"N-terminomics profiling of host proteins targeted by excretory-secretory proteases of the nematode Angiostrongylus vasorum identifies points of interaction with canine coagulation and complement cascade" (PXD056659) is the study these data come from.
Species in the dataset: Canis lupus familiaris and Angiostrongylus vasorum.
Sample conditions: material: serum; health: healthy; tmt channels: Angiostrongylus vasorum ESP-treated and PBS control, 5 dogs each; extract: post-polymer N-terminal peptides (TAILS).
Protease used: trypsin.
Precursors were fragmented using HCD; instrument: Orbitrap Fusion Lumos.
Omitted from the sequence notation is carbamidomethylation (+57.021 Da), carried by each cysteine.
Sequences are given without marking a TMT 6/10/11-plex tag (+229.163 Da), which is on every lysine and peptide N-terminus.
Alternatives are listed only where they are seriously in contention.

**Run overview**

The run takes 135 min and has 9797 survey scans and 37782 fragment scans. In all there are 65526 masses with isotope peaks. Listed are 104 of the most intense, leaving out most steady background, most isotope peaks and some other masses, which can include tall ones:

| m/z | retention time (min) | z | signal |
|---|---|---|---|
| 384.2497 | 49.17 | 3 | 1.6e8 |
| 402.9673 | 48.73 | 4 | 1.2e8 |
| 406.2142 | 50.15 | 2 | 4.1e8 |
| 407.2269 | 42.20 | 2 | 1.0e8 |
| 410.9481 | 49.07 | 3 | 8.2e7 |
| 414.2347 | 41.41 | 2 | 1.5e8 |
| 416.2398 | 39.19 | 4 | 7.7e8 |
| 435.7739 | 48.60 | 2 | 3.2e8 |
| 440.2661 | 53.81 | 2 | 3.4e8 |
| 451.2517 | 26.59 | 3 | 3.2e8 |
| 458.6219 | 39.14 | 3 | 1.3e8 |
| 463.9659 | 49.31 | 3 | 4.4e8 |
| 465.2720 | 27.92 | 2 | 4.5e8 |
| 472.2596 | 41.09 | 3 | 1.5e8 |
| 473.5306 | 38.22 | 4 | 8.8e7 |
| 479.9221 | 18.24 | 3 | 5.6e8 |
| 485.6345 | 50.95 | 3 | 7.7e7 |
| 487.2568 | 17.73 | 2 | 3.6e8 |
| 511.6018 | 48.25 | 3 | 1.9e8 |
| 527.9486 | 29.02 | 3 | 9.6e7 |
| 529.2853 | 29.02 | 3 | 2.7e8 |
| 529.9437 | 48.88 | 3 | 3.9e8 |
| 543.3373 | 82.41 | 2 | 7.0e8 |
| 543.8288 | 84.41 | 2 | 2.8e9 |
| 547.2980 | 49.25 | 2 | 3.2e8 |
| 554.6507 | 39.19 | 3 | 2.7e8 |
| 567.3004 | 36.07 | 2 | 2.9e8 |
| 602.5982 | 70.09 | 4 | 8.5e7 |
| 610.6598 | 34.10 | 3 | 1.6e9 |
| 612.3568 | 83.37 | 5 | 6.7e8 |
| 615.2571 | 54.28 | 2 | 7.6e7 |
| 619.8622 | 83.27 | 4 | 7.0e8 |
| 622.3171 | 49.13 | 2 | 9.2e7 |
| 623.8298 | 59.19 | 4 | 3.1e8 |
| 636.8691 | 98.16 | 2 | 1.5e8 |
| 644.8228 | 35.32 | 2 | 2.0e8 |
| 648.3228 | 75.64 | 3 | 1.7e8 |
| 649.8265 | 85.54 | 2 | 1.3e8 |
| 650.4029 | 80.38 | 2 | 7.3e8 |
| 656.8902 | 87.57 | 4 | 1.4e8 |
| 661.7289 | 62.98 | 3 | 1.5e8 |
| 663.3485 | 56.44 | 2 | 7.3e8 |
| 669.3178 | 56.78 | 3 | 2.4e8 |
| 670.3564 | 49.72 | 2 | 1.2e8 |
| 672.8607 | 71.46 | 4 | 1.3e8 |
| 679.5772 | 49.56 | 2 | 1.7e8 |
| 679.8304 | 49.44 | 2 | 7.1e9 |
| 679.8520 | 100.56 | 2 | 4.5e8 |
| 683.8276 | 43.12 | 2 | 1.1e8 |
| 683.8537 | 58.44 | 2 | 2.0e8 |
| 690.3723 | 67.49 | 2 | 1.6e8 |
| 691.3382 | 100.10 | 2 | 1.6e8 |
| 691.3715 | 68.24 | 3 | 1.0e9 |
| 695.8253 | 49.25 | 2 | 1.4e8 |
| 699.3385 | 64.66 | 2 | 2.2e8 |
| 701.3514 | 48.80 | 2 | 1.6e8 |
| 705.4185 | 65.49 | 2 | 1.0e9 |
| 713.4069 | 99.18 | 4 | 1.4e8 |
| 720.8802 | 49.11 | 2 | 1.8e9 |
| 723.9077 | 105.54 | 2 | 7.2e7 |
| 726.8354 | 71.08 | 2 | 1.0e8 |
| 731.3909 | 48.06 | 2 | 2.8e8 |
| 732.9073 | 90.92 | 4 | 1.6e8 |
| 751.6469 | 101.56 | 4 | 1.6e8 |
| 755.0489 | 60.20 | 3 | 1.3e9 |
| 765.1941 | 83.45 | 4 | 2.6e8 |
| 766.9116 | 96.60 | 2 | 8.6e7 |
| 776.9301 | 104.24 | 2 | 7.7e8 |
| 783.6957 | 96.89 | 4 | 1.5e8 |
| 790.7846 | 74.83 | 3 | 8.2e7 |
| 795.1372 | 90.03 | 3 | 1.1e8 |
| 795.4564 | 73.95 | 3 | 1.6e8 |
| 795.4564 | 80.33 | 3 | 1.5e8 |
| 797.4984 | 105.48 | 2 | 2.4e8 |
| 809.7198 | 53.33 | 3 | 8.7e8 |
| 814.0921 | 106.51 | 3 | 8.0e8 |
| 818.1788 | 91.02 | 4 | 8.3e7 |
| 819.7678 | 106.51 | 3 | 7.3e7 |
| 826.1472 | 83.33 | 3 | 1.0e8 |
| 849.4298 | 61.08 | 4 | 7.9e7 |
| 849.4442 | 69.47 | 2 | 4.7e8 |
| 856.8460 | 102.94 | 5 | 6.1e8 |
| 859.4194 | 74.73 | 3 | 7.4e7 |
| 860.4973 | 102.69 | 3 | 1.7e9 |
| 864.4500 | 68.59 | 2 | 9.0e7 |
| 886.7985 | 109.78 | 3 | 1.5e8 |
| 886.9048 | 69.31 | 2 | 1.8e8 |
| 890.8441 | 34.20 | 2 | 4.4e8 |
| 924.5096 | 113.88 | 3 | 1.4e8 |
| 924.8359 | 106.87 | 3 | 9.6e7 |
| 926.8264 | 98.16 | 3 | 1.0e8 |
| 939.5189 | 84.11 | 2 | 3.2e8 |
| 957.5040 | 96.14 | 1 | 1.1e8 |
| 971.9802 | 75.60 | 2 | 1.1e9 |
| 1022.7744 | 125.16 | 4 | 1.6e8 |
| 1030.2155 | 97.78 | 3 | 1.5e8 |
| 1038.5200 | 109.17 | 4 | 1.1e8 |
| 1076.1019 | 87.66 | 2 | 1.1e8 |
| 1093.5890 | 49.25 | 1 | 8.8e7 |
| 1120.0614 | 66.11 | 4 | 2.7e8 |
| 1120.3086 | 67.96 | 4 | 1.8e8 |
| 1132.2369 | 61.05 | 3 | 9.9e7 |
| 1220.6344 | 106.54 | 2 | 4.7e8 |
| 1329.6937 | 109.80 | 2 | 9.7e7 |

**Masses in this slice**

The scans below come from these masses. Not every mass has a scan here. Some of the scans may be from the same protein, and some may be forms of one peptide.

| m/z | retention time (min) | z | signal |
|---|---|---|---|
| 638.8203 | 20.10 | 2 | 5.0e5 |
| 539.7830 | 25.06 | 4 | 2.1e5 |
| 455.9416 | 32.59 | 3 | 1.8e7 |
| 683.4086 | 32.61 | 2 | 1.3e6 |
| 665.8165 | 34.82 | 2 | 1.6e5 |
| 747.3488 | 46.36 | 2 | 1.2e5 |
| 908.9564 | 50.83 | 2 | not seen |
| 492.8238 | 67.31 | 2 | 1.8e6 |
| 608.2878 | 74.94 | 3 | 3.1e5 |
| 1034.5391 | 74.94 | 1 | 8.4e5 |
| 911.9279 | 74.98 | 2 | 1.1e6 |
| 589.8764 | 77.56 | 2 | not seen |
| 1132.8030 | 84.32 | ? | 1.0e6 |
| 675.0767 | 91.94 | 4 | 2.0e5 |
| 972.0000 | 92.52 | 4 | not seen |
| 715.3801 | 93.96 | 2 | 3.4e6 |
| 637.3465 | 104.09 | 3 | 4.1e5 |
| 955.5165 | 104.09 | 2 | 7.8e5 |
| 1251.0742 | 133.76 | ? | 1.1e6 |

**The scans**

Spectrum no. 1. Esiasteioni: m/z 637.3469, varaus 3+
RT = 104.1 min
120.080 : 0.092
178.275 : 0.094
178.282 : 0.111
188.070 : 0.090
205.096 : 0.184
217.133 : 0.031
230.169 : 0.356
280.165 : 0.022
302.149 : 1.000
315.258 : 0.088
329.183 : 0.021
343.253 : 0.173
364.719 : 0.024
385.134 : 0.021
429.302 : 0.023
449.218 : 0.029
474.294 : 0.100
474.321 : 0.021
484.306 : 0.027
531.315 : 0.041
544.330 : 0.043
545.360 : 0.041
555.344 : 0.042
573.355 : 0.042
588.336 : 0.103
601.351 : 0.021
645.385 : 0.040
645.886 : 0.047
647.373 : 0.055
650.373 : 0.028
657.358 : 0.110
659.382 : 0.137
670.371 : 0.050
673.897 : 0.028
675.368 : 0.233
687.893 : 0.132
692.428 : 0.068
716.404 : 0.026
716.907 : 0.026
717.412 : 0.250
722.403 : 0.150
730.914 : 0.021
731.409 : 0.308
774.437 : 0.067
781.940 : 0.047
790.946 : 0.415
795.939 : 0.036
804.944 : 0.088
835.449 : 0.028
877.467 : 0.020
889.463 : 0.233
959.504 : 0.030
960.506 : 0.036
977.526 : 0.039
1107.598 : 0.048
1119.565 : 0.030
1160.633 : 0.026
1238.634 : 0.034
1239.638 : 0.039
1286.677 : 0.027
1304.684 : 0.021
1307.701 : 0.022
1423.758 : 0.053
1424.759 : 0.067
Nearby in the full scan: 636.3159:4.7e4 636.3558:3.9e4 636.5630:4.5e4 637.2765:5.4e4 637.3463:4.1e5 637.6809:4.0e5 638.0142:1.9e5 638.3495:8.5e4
Fragment matches:
205.096 → y1 +W
302.149 → y2 +P
449.218 → y3 +F
343.253 → b1 +I
474.294 → b2 +M
531.315 → b3 +G
588.336 → b4 +G
675.368 → b5 +S
774.437 → b6 +V
889.463 → b7 +D
960.506 → b8 +A
659.382 → b9(2+) +K
687.893 → b10(2+) +G
731.409 → b11(2+) +S
804.944 → b12(2+) +F
1119.565 → y8-NH3
1304.684 → y10-H2O
657.358 → b5-H2O
650.373 → b9-H2O(2+)
722.403 → b11-H2O(2+)
795.939 → b12-H2O(2+)
315.258 → a1
647.373 → a5
429.302 → AK internal
544.330 → DAK internal
573.355 → AKGS internal
601.351 → DAKG internal
120.080 → imm F
230.169 → tag ion
Rank 1: IMGGSVDAKGSFPW (prob. 99%)
From: Haptoglobin (HP, P19006, Canis lupus)

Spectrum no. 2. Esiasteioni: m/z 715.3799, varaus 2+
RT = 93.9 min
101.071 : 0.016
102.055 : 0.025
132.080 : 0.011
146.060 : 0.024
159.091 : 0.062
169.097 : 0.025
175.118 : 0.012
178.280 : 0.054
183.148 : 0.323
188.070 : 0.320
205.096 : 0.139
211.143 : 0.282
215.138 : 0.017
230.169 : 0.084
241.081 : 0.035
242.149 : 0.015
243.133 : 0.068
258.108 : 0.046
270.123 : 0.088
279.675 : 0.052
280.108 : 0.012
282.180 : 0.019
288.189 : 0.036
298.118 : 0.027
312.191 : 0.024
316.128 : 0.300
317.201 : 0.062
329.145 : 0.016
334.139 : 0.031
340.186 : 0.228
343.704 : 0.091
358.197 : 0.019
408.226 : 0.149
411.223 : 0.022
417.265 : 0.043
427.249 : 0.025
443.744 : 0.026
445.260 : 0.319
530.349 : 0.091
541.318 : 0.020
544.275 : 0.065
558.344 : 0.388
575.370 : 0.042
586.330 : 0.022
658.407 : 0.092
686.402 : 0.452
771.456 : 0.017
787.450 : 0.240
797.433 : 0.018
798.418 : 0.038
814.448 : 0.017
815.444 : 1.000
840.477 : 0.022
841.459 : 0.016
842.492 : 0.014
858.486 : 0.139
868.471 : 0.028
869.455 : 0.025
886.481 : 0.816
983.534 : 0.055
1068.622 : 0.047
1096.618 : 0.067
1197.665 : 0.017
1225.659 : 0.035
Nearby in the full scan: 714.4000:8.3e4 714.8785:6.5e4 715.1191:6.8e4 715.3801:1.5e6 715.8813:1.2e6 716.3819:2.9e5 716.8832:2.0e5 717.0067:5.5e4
Fragment matches:
205.096 → y1 +W
334.139 → y2 +E
544.275 → y4 +PL
317.201 → b1 +S
445.260 → b2 +Q
558.344 → b3 +L
686.402 → b4 +Q
815.444 → b5 +E
886.481 → b6 +A
983.534 → b7 +P
1096.618 → b8 +L
1225.659 → b9 +E
316.128 → y2-H2O
427.249 → b2-H2O
541.318 → b3-NH3
797.433 → b5-H2O
798.418 → b5-NH3
868.471 → b6-H2O
869.455 → b6-NH3
417.265 → a2
530.349 → a3
658.407 → a4
787.450 → a5
858.486 → a6
1068.622 → a8
1197.665 → a9
169.097 → AP internal
183.148 → PL-CO internal
211.143 → PL internal
215.138 → LE-CO internal
242.149 → QL internal
243.133 → LE internal
258.108 → QE internal
282.180 → APL internal
329.145 → QEA internal
340.186 → PLE internal
411.223 → EAPL internal
101.071 → imm Q
102.055 → imm E
159.091 → imm W
230.169 → tag ion
Rank 1: SQLQEAPLEW (prob. 99%)
From: Fibrinogen alpha chain (FGA, A0A8I3NBI4, Canis lupus)

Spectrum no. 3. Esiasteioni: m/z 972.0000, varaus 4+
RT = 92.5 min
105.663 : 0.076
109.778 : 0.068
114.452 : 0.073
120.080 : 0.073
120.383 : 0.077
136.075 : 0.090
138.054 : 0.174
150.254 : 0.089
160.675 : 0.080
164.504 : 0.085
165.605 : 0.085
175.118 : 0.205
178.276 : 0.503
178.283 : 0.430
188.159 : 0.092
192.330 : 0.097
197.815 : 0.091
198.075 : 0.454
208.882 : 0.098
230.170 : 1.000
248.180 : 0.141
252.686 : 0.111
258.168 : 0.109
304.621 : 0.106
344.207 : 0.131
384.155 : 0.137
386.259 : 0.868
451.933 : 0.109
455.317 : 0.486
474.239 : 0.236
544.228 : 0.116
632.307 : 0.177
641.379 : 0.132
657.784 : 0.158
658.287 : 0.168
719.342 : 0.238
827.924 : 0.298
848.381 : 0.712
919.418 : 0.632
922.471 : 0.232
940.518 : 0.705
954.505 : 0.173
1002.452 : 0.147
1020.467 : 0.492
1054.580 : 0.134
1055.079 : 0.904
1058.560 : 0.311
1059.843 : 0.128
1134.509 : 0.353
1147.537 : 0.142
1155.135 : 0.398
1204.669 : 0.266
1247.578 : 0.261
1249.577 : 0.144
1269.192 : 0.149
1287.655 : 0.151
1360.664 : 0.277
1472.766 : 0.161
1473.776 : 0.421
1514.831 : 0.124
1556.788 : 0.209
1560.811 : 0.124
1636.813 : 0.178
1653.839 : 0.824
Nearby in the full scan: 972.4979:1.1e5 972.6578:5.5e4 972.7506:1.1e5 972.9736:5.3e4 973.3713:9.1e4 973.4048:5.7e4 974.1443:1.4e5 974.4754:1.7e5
Fragment matches:
175.118 → y1 +R
1247.578 → y10
1360.664 → y11 +I
1556.788 → y13 +PV
1653.839 → y14 +P
1054.580 → y16(2+) +PK
474.239 → b2 +ED
632.307 → b4 +TG
719.342 → b5 +S
848.381 → b6 +E
919.418 → b7 +A
1020.467 → b8 +T
1134.509 → b9 +N
1636.813 → y14-NH3
1002.452 → b8-H2O
136.075 → imm Y
230.170 → tag ion
Rank 1: EDTGSEATNNTEVSLPKPPVIENGYVEHMIR (prob. 90%)
From: Haptoglobin (HP, P19006, Canis lupus)

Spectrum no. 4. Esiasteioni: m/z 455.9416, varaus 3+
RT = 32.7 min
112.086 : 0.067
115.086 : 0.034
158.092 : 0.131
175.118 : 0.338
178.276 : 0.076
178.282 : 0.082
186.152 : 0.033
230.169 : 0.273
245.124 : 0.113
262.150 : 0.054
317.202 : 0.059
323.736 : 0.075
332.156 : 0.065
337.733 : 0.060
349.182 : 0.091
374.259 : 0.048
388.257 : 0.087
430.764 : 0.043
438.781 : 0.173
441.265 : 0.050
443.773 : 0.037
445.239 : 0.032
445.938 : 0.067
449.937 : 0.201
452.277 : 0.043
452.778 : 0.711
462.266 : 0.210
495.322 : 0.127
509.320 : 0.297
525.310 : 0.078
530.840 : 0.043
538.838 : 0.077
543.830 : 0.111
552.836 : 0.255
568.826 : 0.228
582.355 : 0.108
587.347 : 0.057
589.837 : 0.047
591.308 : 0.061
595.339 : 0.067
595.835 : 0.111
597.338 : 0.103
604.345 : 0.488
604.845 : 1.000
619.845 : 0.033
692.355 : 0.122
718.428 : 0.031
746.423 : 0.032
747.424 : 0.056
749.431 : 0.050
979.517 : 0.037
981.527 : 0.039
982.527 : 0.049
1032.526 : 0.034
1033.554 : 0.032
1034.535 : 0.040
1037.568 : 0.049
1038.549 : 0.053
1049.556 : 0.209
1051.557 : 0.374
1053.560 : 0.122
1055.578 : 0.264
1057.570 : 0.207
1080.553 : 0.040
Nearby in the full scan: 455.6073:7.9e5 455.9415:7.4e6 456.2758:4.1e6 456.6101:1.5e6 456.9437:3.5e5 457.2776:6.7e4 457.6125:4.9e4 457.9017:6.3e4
Fragment matches:
175.118 → y1 +R
262.150 → y2 +S
349.182 → y3 +S
462.266 → y4 +L
591.308 → y5 +E
692.355 → y6 +T
525.310 → y7(2+) +K
317.202 → b1 +S
337.733 → b2(2+) +K
388.257 → b3(2+) +T
452.778 → b4(2+) +E
509.320 → b5(2+) +L
552.836 → b6(2+) +S
158.092 → y1-NH3
245.124 → y2-NH3
332.156 → y3-NH3
445.239 → y4-NH3
443.773 → b4-H2O(2+)
543.830 → b6-H2O(2+)
587.347 → b7-H2O(2+)
449.937 → precursor-H2O(3+)
112.086 → imm R-NH3
230.169 → tag ion
Rank 1: SKTELSSR (prob. 99%)
From: C-C motif chemokine (CCL14, A0A8P0SMB4, Canis lupus)

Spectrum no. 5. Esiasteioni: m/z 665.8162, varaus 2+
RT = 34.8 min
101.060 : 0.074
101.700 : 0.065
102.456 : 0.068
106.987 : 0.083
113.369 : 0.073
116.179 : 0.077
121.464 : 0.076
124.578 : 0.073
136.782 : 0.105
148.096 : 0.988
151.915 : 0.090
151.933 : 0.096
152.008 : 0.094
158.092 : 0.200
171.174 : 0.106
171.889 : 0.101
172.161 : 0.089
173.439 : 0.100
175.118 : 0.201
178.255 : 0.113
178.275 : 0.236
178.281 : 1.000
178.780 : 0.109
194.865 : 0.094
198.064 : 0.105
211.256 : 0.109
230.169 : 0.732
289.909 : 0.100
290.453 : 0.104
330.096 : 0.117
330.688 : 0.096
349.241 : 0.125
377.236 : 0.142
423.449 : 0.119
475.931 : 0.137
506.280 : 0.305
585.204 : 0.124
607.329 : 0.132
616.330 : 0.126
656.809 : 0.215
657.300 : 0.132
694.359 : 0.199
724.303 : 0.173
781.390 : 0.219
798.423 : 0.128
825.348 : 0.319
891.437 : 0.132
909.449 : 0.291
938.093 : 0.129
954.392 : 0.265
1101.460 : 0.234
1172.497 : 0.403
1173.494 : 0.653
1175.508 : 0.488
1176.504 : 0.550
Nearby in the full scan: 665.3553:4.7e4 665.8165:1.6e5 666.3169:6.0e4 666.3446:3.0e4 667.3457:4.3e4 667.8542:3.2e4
Fragment matches:
175.118 → y1 +R
724.303 → y6
825.348 → y7 +T
954.392 → y8 +E
377.236 → b1 +F
506.280 → b2 +E
607.329 → b3 +T
694.359 → b4 +S
781.390 → b5 +S
909.449 → b6 +Q
158.092 → y1-NH3
891.437 → b6-H2O
349.241 → a1
656.809 → precursor-H2O(2+)
657.300 → precursor-NH3(2+)
230.169 → tag ion
Rank 1: FETSSQCSR (prob. 99%)
From: C-C motif chemokine (CCL14, A0A8P0SMB4, Canis lupus)

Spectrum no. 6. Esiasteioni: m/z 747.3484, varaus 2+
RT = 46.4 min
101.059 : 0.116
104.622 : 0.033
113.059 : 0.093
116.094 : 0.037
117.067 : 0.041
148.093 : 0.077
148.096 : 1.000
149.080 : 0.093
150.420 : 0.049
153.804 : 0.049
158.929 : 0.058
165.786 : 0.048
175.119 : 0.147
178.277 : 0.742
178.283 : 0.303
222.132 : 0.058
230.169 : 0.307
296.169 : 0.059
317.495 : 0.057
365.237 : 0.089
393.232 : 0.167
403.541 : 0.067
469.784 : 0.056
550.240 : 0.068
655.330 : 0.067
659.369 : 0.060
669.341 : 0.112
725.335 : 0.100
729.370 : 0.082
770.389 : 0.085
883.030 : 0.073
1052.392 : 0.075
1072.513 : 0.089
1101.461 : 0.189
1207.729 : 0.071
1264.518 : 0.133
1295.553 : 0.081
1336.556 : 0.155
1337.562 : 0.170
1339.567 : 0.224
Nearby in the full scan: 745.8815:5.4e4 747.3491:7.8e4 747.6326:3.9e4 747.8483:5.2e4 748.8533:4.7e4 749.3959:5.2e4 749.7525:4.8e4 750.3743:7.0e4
Against scan 5, the neutral mass is about 163.06 Da heavier. Shared peaks include that scan's y1. Moved by the same mass: scan 5's b2 to 669.341 (b3 here), b3 to 770.389 (b4 here), b6 to 1072.513 (b7 here).
Fragment matches:
175.119 → y1 +R
550.240 → y4 +QCS
1101.461 → y9
393.232 → b1 +Y
669.341 → b3 +FE
770.389 → b4 +T
1072.513 → b7 +SSQ
365.237 → a1
230.169 → tag ion
Rank 1: YFETSSQCSR (prob. 99%)
From: C-C motif chemokine (CCL14, A0A8P0SMB4, Canis lupus)

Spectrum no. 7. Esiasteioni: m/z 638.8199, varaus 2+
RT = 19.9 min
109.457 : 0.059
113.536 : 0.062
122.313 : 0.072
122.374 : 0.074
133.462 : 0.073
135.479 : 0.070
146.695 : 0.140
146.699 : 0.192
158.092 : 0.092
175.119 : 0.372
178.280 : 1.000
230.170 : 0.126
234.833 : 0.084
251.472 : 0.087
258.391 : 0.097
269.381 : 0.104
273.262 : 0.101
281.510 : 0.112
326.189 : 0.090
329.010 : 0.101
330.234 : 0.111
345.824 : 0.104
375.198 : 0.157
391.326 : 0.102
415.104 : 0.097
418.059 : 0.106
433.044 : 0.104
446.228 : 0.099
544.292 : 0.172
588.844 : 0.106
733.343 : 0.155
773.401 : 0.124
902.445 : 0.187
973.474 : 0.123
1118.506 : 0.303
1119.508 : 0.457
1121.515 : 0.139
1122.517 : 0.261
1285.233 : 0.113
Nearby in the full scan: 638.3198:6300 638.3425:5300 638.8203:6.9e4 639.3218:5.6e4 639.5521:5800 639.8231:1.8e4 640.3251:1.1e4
Fragment matches:
175.119 → y1 +R
375.198 → y3 +AE
733.343 → y7
544.292 → b4
773.401 → b7 +AGT
902.445 → b8 +E
973.474 → b9 +A
158.092 → y1-NH3
330.234 → a2
230.170 → tag ion
Rank 1: GAGEAGTEAER (prob. 99%)
From: Fibrinogen alpha chain (FGA, A0A8I3NBI4, Canis lupus)

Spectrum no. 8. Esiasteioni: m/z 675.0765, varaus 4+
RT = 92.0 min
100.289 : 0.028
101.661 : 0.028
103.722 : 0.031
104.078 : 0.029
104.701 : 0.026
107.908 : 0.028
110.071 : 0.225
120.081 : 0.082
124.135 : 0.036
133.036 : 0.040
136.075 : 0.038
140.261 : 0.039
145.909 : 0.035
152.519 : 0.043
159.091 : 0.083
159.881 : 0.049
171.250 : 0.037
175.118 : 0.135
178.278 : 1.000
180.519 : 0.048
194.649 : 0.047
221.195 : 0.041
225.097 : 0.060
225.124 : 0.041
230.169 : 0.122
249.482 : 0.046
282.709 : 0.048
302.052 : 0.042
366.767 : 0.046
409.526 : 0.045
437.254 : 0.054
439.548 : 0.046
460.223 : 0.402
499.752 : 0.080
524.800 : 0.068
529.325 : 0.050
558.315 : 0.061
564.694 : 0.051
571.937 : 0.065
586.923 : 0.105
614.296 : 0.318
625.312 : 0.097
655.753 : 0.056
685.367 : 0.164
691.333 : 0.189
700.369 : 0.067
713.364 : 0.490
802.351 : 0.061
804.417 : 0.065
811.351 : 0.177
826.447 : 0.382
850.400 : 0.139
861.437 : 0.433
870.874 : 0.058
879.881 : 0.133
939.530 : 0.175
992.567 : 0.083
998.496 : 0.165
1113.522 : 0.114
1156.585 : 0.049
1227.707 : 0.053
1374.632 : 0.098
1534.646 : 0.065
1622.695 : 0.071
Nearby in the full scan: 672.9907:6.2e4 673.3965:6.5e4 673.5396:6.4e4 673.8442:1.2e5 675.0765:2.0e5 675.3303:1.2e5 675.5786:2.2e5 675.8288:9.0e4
Fragment matches:
175.118 → y1 +R
691.333 → y5
804.417 → y6 +L
861.437 → y7 +G
998.496 → y8 +H
499.752 → y8(2+)
1113.522 → y9 +D
1374.632 → y11 +NF
811.351 → y13(2+) +SC
879.881 → y14(2+) +H
586.923 → y14(3+)
460.223 → b2 +DD
614.296 → b4 +PG
713.364 → b5 +V
826.447 → b6 +L
939.530 → b7 +I
850.400 → b13(2+)
802.351 → y13-H2O(2+)
870.874 → y14-H2O(2+)
685.367 → a5
225.097 → HS internal
110.071 → imm H
120.081 → imm F
159.091 → imm W
230.169 → tag ion
Rank 1: DDPGVLIHSCNFDHGLCGWIR (prob. 99%)
From: Nephronectin (NPNT, A0A8C0PFG6, Canis lupus)

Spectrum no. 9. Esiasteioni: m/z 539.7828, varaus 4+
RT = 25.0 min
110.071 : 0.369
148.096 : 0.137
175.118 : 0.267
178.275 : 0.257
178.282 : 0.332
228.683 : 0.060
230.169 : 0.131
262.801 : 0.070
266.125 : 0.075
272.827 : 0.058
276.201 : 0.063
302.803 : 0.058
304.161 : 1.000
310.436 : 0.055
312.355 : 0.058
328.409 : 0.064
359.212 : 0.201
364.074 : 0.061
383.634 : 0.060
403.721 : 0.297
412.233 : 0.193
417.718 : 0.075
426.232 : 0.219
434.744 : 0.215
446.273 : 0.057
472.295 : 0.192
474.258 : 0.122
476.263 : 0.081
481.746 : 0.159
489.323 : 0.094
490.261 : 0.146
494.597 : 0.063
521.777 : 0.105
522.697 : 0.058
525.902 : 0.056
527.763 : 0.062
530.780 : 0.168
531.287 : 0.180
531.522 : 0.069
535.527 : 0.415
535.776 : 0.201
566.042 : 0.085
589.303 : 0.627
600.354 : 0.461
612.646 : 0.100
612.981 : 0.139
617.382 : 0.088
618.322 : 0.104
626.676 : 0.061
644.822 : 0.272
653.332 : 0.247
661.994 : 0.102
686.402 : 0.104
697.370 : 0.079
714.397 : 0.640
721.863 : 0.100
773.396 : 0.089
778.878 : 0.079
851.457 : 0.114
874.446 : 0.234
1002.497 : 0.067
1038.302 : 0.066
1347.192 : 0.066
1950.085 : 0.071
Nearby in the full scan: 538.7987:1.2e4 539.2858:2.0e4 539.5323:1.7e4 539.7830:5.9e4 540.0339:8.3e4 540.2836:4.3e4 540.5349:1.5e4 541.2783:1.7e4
Fragment matches:
175.118 → y1 +R
304.161 → y2 +E
474.258 → y6(2+)
589.303 → y8(2+) +TE
653.332 → y9(2+) +Q
721.863 → y10(2+) +H
778.878 → y11(2+) +N
359.212 → b1 +E
472.295 → b2 +I
600.354 → b3 +Q
714.397 → b4 +N
851.457 → b5 +H
426.232 → b5(2+)
490.261 → b6(2+) +Q
618.322 → b12(3+)
644.822 → y9-NH3(2+)
697.370 → b4-NH3
417.718 → b5-NH3(2+)
481.746 → b6-NH3(2+)
686.402 → a4
535.527 → precursor-NH3(4+)
266.125 → HQ internal
110.071 → imm H
230.169 → tag ion
535.776 → precursor-NH3(4+) 13C
Rank 1: EIQNHQTENGKDER (prob. 99%)
From: ADAM like decysin 1 (ADAMDEC1, A0A8C0TDS7, Canis lupus)

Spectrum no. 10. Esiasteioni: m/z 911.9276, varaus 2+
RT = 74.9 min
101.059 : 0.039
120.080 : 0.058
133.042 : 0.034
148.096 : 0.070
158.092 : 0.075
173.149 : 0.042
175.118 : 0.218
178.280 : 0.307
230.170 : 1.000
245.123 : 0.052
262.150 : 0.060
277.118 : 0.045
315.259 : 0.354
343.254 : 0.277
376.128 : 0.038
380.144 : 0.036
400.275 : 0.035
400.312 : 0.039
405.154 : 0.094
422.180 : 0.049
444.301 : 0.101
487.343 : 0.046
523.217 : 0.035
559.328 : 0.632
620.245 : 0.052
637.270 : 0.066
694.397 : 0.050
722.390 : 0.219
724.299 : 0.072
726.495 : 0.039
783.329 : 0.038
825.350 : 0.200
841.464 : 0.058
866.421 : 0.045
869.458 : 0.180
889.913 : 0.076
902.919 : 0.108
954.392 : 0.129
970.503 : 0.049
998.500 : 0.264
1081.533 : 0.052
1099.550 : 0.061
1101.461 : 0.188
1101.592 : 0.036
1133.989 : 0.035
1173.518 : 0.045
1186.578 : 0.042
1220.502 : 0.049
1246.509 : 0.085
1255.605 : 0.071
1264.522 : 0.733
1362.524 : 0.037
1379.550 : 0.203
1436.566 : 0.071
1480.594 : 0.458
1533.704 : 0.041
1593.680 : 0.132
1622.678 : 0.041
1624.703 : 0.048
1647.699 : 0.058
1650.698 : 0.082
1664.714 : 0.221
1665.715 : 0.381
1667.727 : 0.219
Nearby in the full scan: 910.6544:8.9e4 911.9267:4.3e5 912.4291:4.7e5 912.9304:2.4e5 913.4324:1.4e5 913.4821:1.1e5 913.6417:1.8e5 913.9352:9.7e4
Against scan 6, the neutral mass is about 329.16 Da heavier. Recurring here: that scan's y1 and y9. Shifted by that mass: that scan's b1 to 722.390 (b4 here), b3 to 998.500 (b6 here), b4 to 1099.550 (b7 here).
Fragment matches:
175.118 → y1 +R
262.150 → y2 +S
422.180 → y3 +C
637.270 → y5 +SQ
724.299 → y6 +S
825.350 → y7 +T
954.392 → y8 +E
1101.461 → y9 +F
1264.522 → y10 +Y
1379.550 → y11 +D
1480.594 → y12 +T
343.254 → b1 +I
444.301 → b2 +T
559.328 → b3 +D
722.390 → b4 +Y
869.458 → b5 +F
998.500 → b6 +E
1099.550 → b7 +T
1186.578 → b8 +S
158.092 → y1-NH3
245.123 → y2-NH3
405.154 → y3-NH3
620.245 → y5-NH3
1246.509 → y10-H2O
1362.524 → y11-NH3
1081.533 → b7-H2O
1255.605 → b9-H2O
315.259 → a1
694.397 → a4
841.464 → a5
970.503 → a6
902.919 → precursor-H2O(2+)
277.118 → FE internal
376.128 → SQC internal
380.144 → TDY internal
120.080 → imm F
133.042 → imm C(cam)
230.170 → tag ion
Rank 1: ITDYFETSSQCSR (prob. 99%)
From: C-C motif chemokine (CCL14, A0A8P0SMB4, Canis lupus)

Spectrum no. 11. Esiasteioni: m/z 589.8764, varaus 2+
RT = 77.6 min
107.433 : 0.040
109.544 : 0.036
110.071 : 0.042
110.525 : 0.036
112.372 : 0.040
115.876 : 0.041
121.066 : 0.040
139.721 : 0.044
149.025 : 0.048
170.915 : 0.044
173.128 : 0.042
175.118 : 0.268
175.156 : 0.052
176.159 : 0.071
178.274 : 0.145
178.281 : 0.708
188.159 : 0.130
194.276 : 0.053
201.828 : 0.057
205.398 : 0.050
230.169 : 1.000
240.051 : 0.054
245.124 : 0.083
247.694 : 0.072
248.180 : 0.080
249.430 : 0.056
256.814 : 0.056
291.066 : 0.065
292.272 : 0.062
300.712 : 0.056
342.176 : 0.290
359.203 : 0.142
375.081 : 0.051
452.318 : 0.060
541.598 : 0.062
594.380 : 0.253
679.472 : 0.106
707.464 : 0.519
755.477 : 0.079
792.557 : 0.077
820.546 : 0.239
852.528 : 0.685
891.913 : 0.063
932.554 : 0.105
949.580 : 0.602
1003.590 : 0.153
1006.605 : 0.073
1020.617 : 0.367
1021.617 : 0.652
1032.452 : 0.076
Fragment matches:
175.118 → y1 +R
359.203 → y3 +PS
755.477 → y7
852.528 → y8 +P
594.380 → b4
707.464 → b5 +L
820.546 → b6 +L
245.124 → y2-NH3
342.176 → y3-NH3
679.472 → a5
792.557 → a6
230.169 → tag ion
Rank 1: PPGILLPSR (prob. 99%)
From: Fibrinogen alpha chain (FGA, A0A8I3NBI4, Canis lupus)

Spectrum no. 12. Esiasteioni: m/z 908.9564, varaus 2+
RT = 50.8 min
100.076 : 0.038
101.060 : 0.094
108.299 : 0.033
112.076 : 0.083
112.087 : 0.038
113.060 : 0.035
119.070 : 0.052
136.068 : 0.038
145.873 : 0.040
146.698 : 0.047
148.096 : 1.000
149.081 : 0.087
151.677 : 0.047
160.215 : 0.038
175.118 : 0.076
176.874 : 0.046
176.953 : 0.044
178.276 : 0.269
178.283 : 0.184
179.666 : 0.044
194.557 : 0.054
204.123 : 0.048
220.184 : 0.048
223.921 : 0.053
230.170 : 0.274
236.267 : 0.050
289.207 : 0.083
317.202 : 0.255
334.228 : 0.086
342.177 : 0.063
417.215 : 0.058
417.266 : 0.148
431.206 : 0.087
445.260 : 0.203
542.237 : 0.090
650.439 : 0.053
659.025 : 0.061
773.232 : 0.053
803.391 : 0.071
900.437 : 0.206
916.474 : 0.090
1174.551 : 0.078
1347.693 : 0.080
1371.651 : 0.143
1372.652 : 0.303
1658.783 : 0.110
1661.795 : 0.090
Fragment matches:
175.118 → y1 +R
900.437 → y8
1371.651 → y12
317.202 → b1 +S
445.260 → b2 +Q
803.391 → b5 +PTC
916.474 → b6 +L
342.177 → y3-NH3
289.207 → a1
417.266 → a2
542.237 → PVCGQ internal
112.087 → imm R-NH3
230.170 → tag ion
1372.652 → y12 13C
Rank 1: SQPTCLPVCGQPSR as its M+1 isotope (prob. 75%); alternatively other (prob. 25%)
From: Complement C1s subcomponent (MASP1, A0A8P0SIM1, Canis lupus), if the peptide is right

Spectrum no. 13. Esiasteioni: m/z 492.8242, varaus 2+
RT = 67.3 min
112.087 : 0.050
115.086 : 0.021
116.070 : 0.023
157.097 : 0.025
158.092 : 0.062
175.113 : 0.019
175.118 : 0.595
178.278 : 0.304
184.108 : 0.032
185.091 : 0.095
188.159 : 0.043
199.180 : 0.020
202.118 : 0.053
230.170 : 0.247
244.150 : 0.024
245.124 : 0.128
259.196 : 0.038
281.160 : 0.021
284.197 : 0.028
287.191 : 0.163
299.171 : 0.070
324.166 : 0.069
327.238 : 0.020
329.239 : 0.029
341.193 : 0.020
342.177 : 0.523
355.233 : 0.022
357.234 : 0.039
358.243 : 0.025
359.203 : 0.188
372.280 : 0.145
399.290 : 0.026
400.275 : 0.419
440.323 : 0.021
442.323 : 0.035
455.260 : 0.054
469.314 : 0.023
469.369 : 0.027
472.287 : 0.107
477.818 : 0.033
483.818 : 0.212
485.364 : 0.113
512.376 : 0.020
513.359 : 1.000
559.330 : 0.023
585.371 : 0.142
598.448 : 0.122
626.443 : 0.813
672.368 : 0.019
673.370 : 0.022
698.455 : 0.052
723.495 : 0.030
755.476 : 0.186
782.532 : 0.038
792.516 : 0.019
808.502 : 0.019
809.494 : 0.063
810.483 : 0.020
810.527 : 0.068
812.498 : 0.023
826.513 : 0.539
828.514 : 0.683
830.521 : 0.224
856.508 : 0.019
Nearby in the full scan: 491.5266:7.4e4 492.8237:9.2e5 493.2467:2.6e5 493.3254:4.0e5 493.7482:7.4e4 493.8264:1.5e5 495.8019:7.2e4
Compared with scan 11, the neutral mass is about 194.10 Da lighter. Shared peaks include that scan's y1 and y3. Moved by the same mass: that scan's b4 to 400.275 (b2 here), b5 to 513.359 (b3 here), b6 to 626.443 (b4 here).
Fragment matches:
175.118 → y1 +R
359.203 → y3 +PS
472.287 → y4 +L
585.371 → y5 +L
698.455 → y6 +I
287.191 → b1 +G
400.275 → b2 +I
513.359 → b3 +L
626.443 → b4 +L
723.495 → b5 +P
810.527 → b6 +S
158.092 → y1-NH3
245.124 → y2-NH3
341.193 → y3-H2O
342.177 → y3-NH3
455.260 → y4-NH3
792.516 → b6-H2O
259.196 → a1
372.280 → a2
485.364 → a3
598.448 → a4
782.532 → a6
483.818 → precursor-H2O(2+)
157.097 → PS-CO internal
185.091 → PS internal
112.087 → imm R-NH3
230.170 → tag ion
Rank 1: GILLPSR (prob. 99%)
From: Fibrinogen alpha chain (FGA, A0A8I3NBI4, Canis lupus)

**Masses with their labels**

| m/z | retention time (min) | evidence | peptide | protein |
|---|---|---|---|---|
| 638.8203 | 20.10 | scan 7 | GAGEAGTEAER | FGA |
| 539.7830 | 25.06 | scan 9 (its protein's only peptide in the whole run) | EIQNHQTENGKDER | ADAMDEC1 (rests on one peptide) |
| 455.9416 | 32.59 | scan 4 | SKTELSSR | CCL14 |
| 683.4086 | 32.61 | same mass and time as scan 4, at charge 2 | SKTELSSR | CCL14 |
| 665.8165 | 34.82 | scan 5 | FETSSQCSR | CCL14 |
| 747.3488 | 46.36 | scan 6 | YFETSSQCSR | CCL14 |
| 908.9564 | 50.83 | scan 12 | SQPTCLPVCGQPSR as its M+1 isotope (uncertain) | MASP1, if the peptide is right |
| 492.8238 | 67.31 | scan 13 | GILLPSR | FGA |
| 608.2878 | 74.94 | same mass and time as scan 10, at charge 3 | ITDYFETSSQCSR | CCL14 |
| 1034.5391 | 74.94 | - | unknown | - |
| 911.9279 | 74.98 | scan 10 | ITDYFETSSQCSR | CCL14 |
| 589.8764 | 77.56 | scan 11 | PPGILLPSR | FGA |
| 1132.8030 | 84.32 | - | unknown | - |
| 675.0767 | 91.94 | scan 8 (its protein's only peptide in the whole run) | DDPGVLIHSCNFDHGLCGWIR | NPNT (rests on one peptide) |
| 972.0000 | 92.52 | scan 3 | EDTGSEATNNTEVSLPKPPVIENGYVEHMIR | HP |
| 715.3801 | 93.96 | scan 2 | SQLQEAPLEW | FGA |
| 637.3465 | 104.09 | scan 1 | IMGGSVDAKGSFPW | HP |
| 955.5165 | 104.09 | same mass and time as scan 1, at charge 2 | IMGGSVDAKGSFPW | HP |
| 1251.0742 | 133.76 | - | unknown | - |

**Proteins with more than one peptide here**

- Scans 1 and 3: 2 peptides of Haptoglobin (HP, P19006, Canis lupus). These scans cover residues 1-31 and 85-98 of its 329 residues.
- Scans 2, 7, 11 and 13: 4 peptides of Fibrinogen alpha chain (FGA, A0A8I3NBI4, Canis lupus). These scans cover residues 239-248, 574-582 and 641-651 of its 907 residues.
- Scans 4, 5, 6 and 10: 4 peptides of C-C motif chemokine (CCL14, A0A8P0SMB4, Canis lupus). These scans cover residues 60-67 and 89-101 of its 134 residues.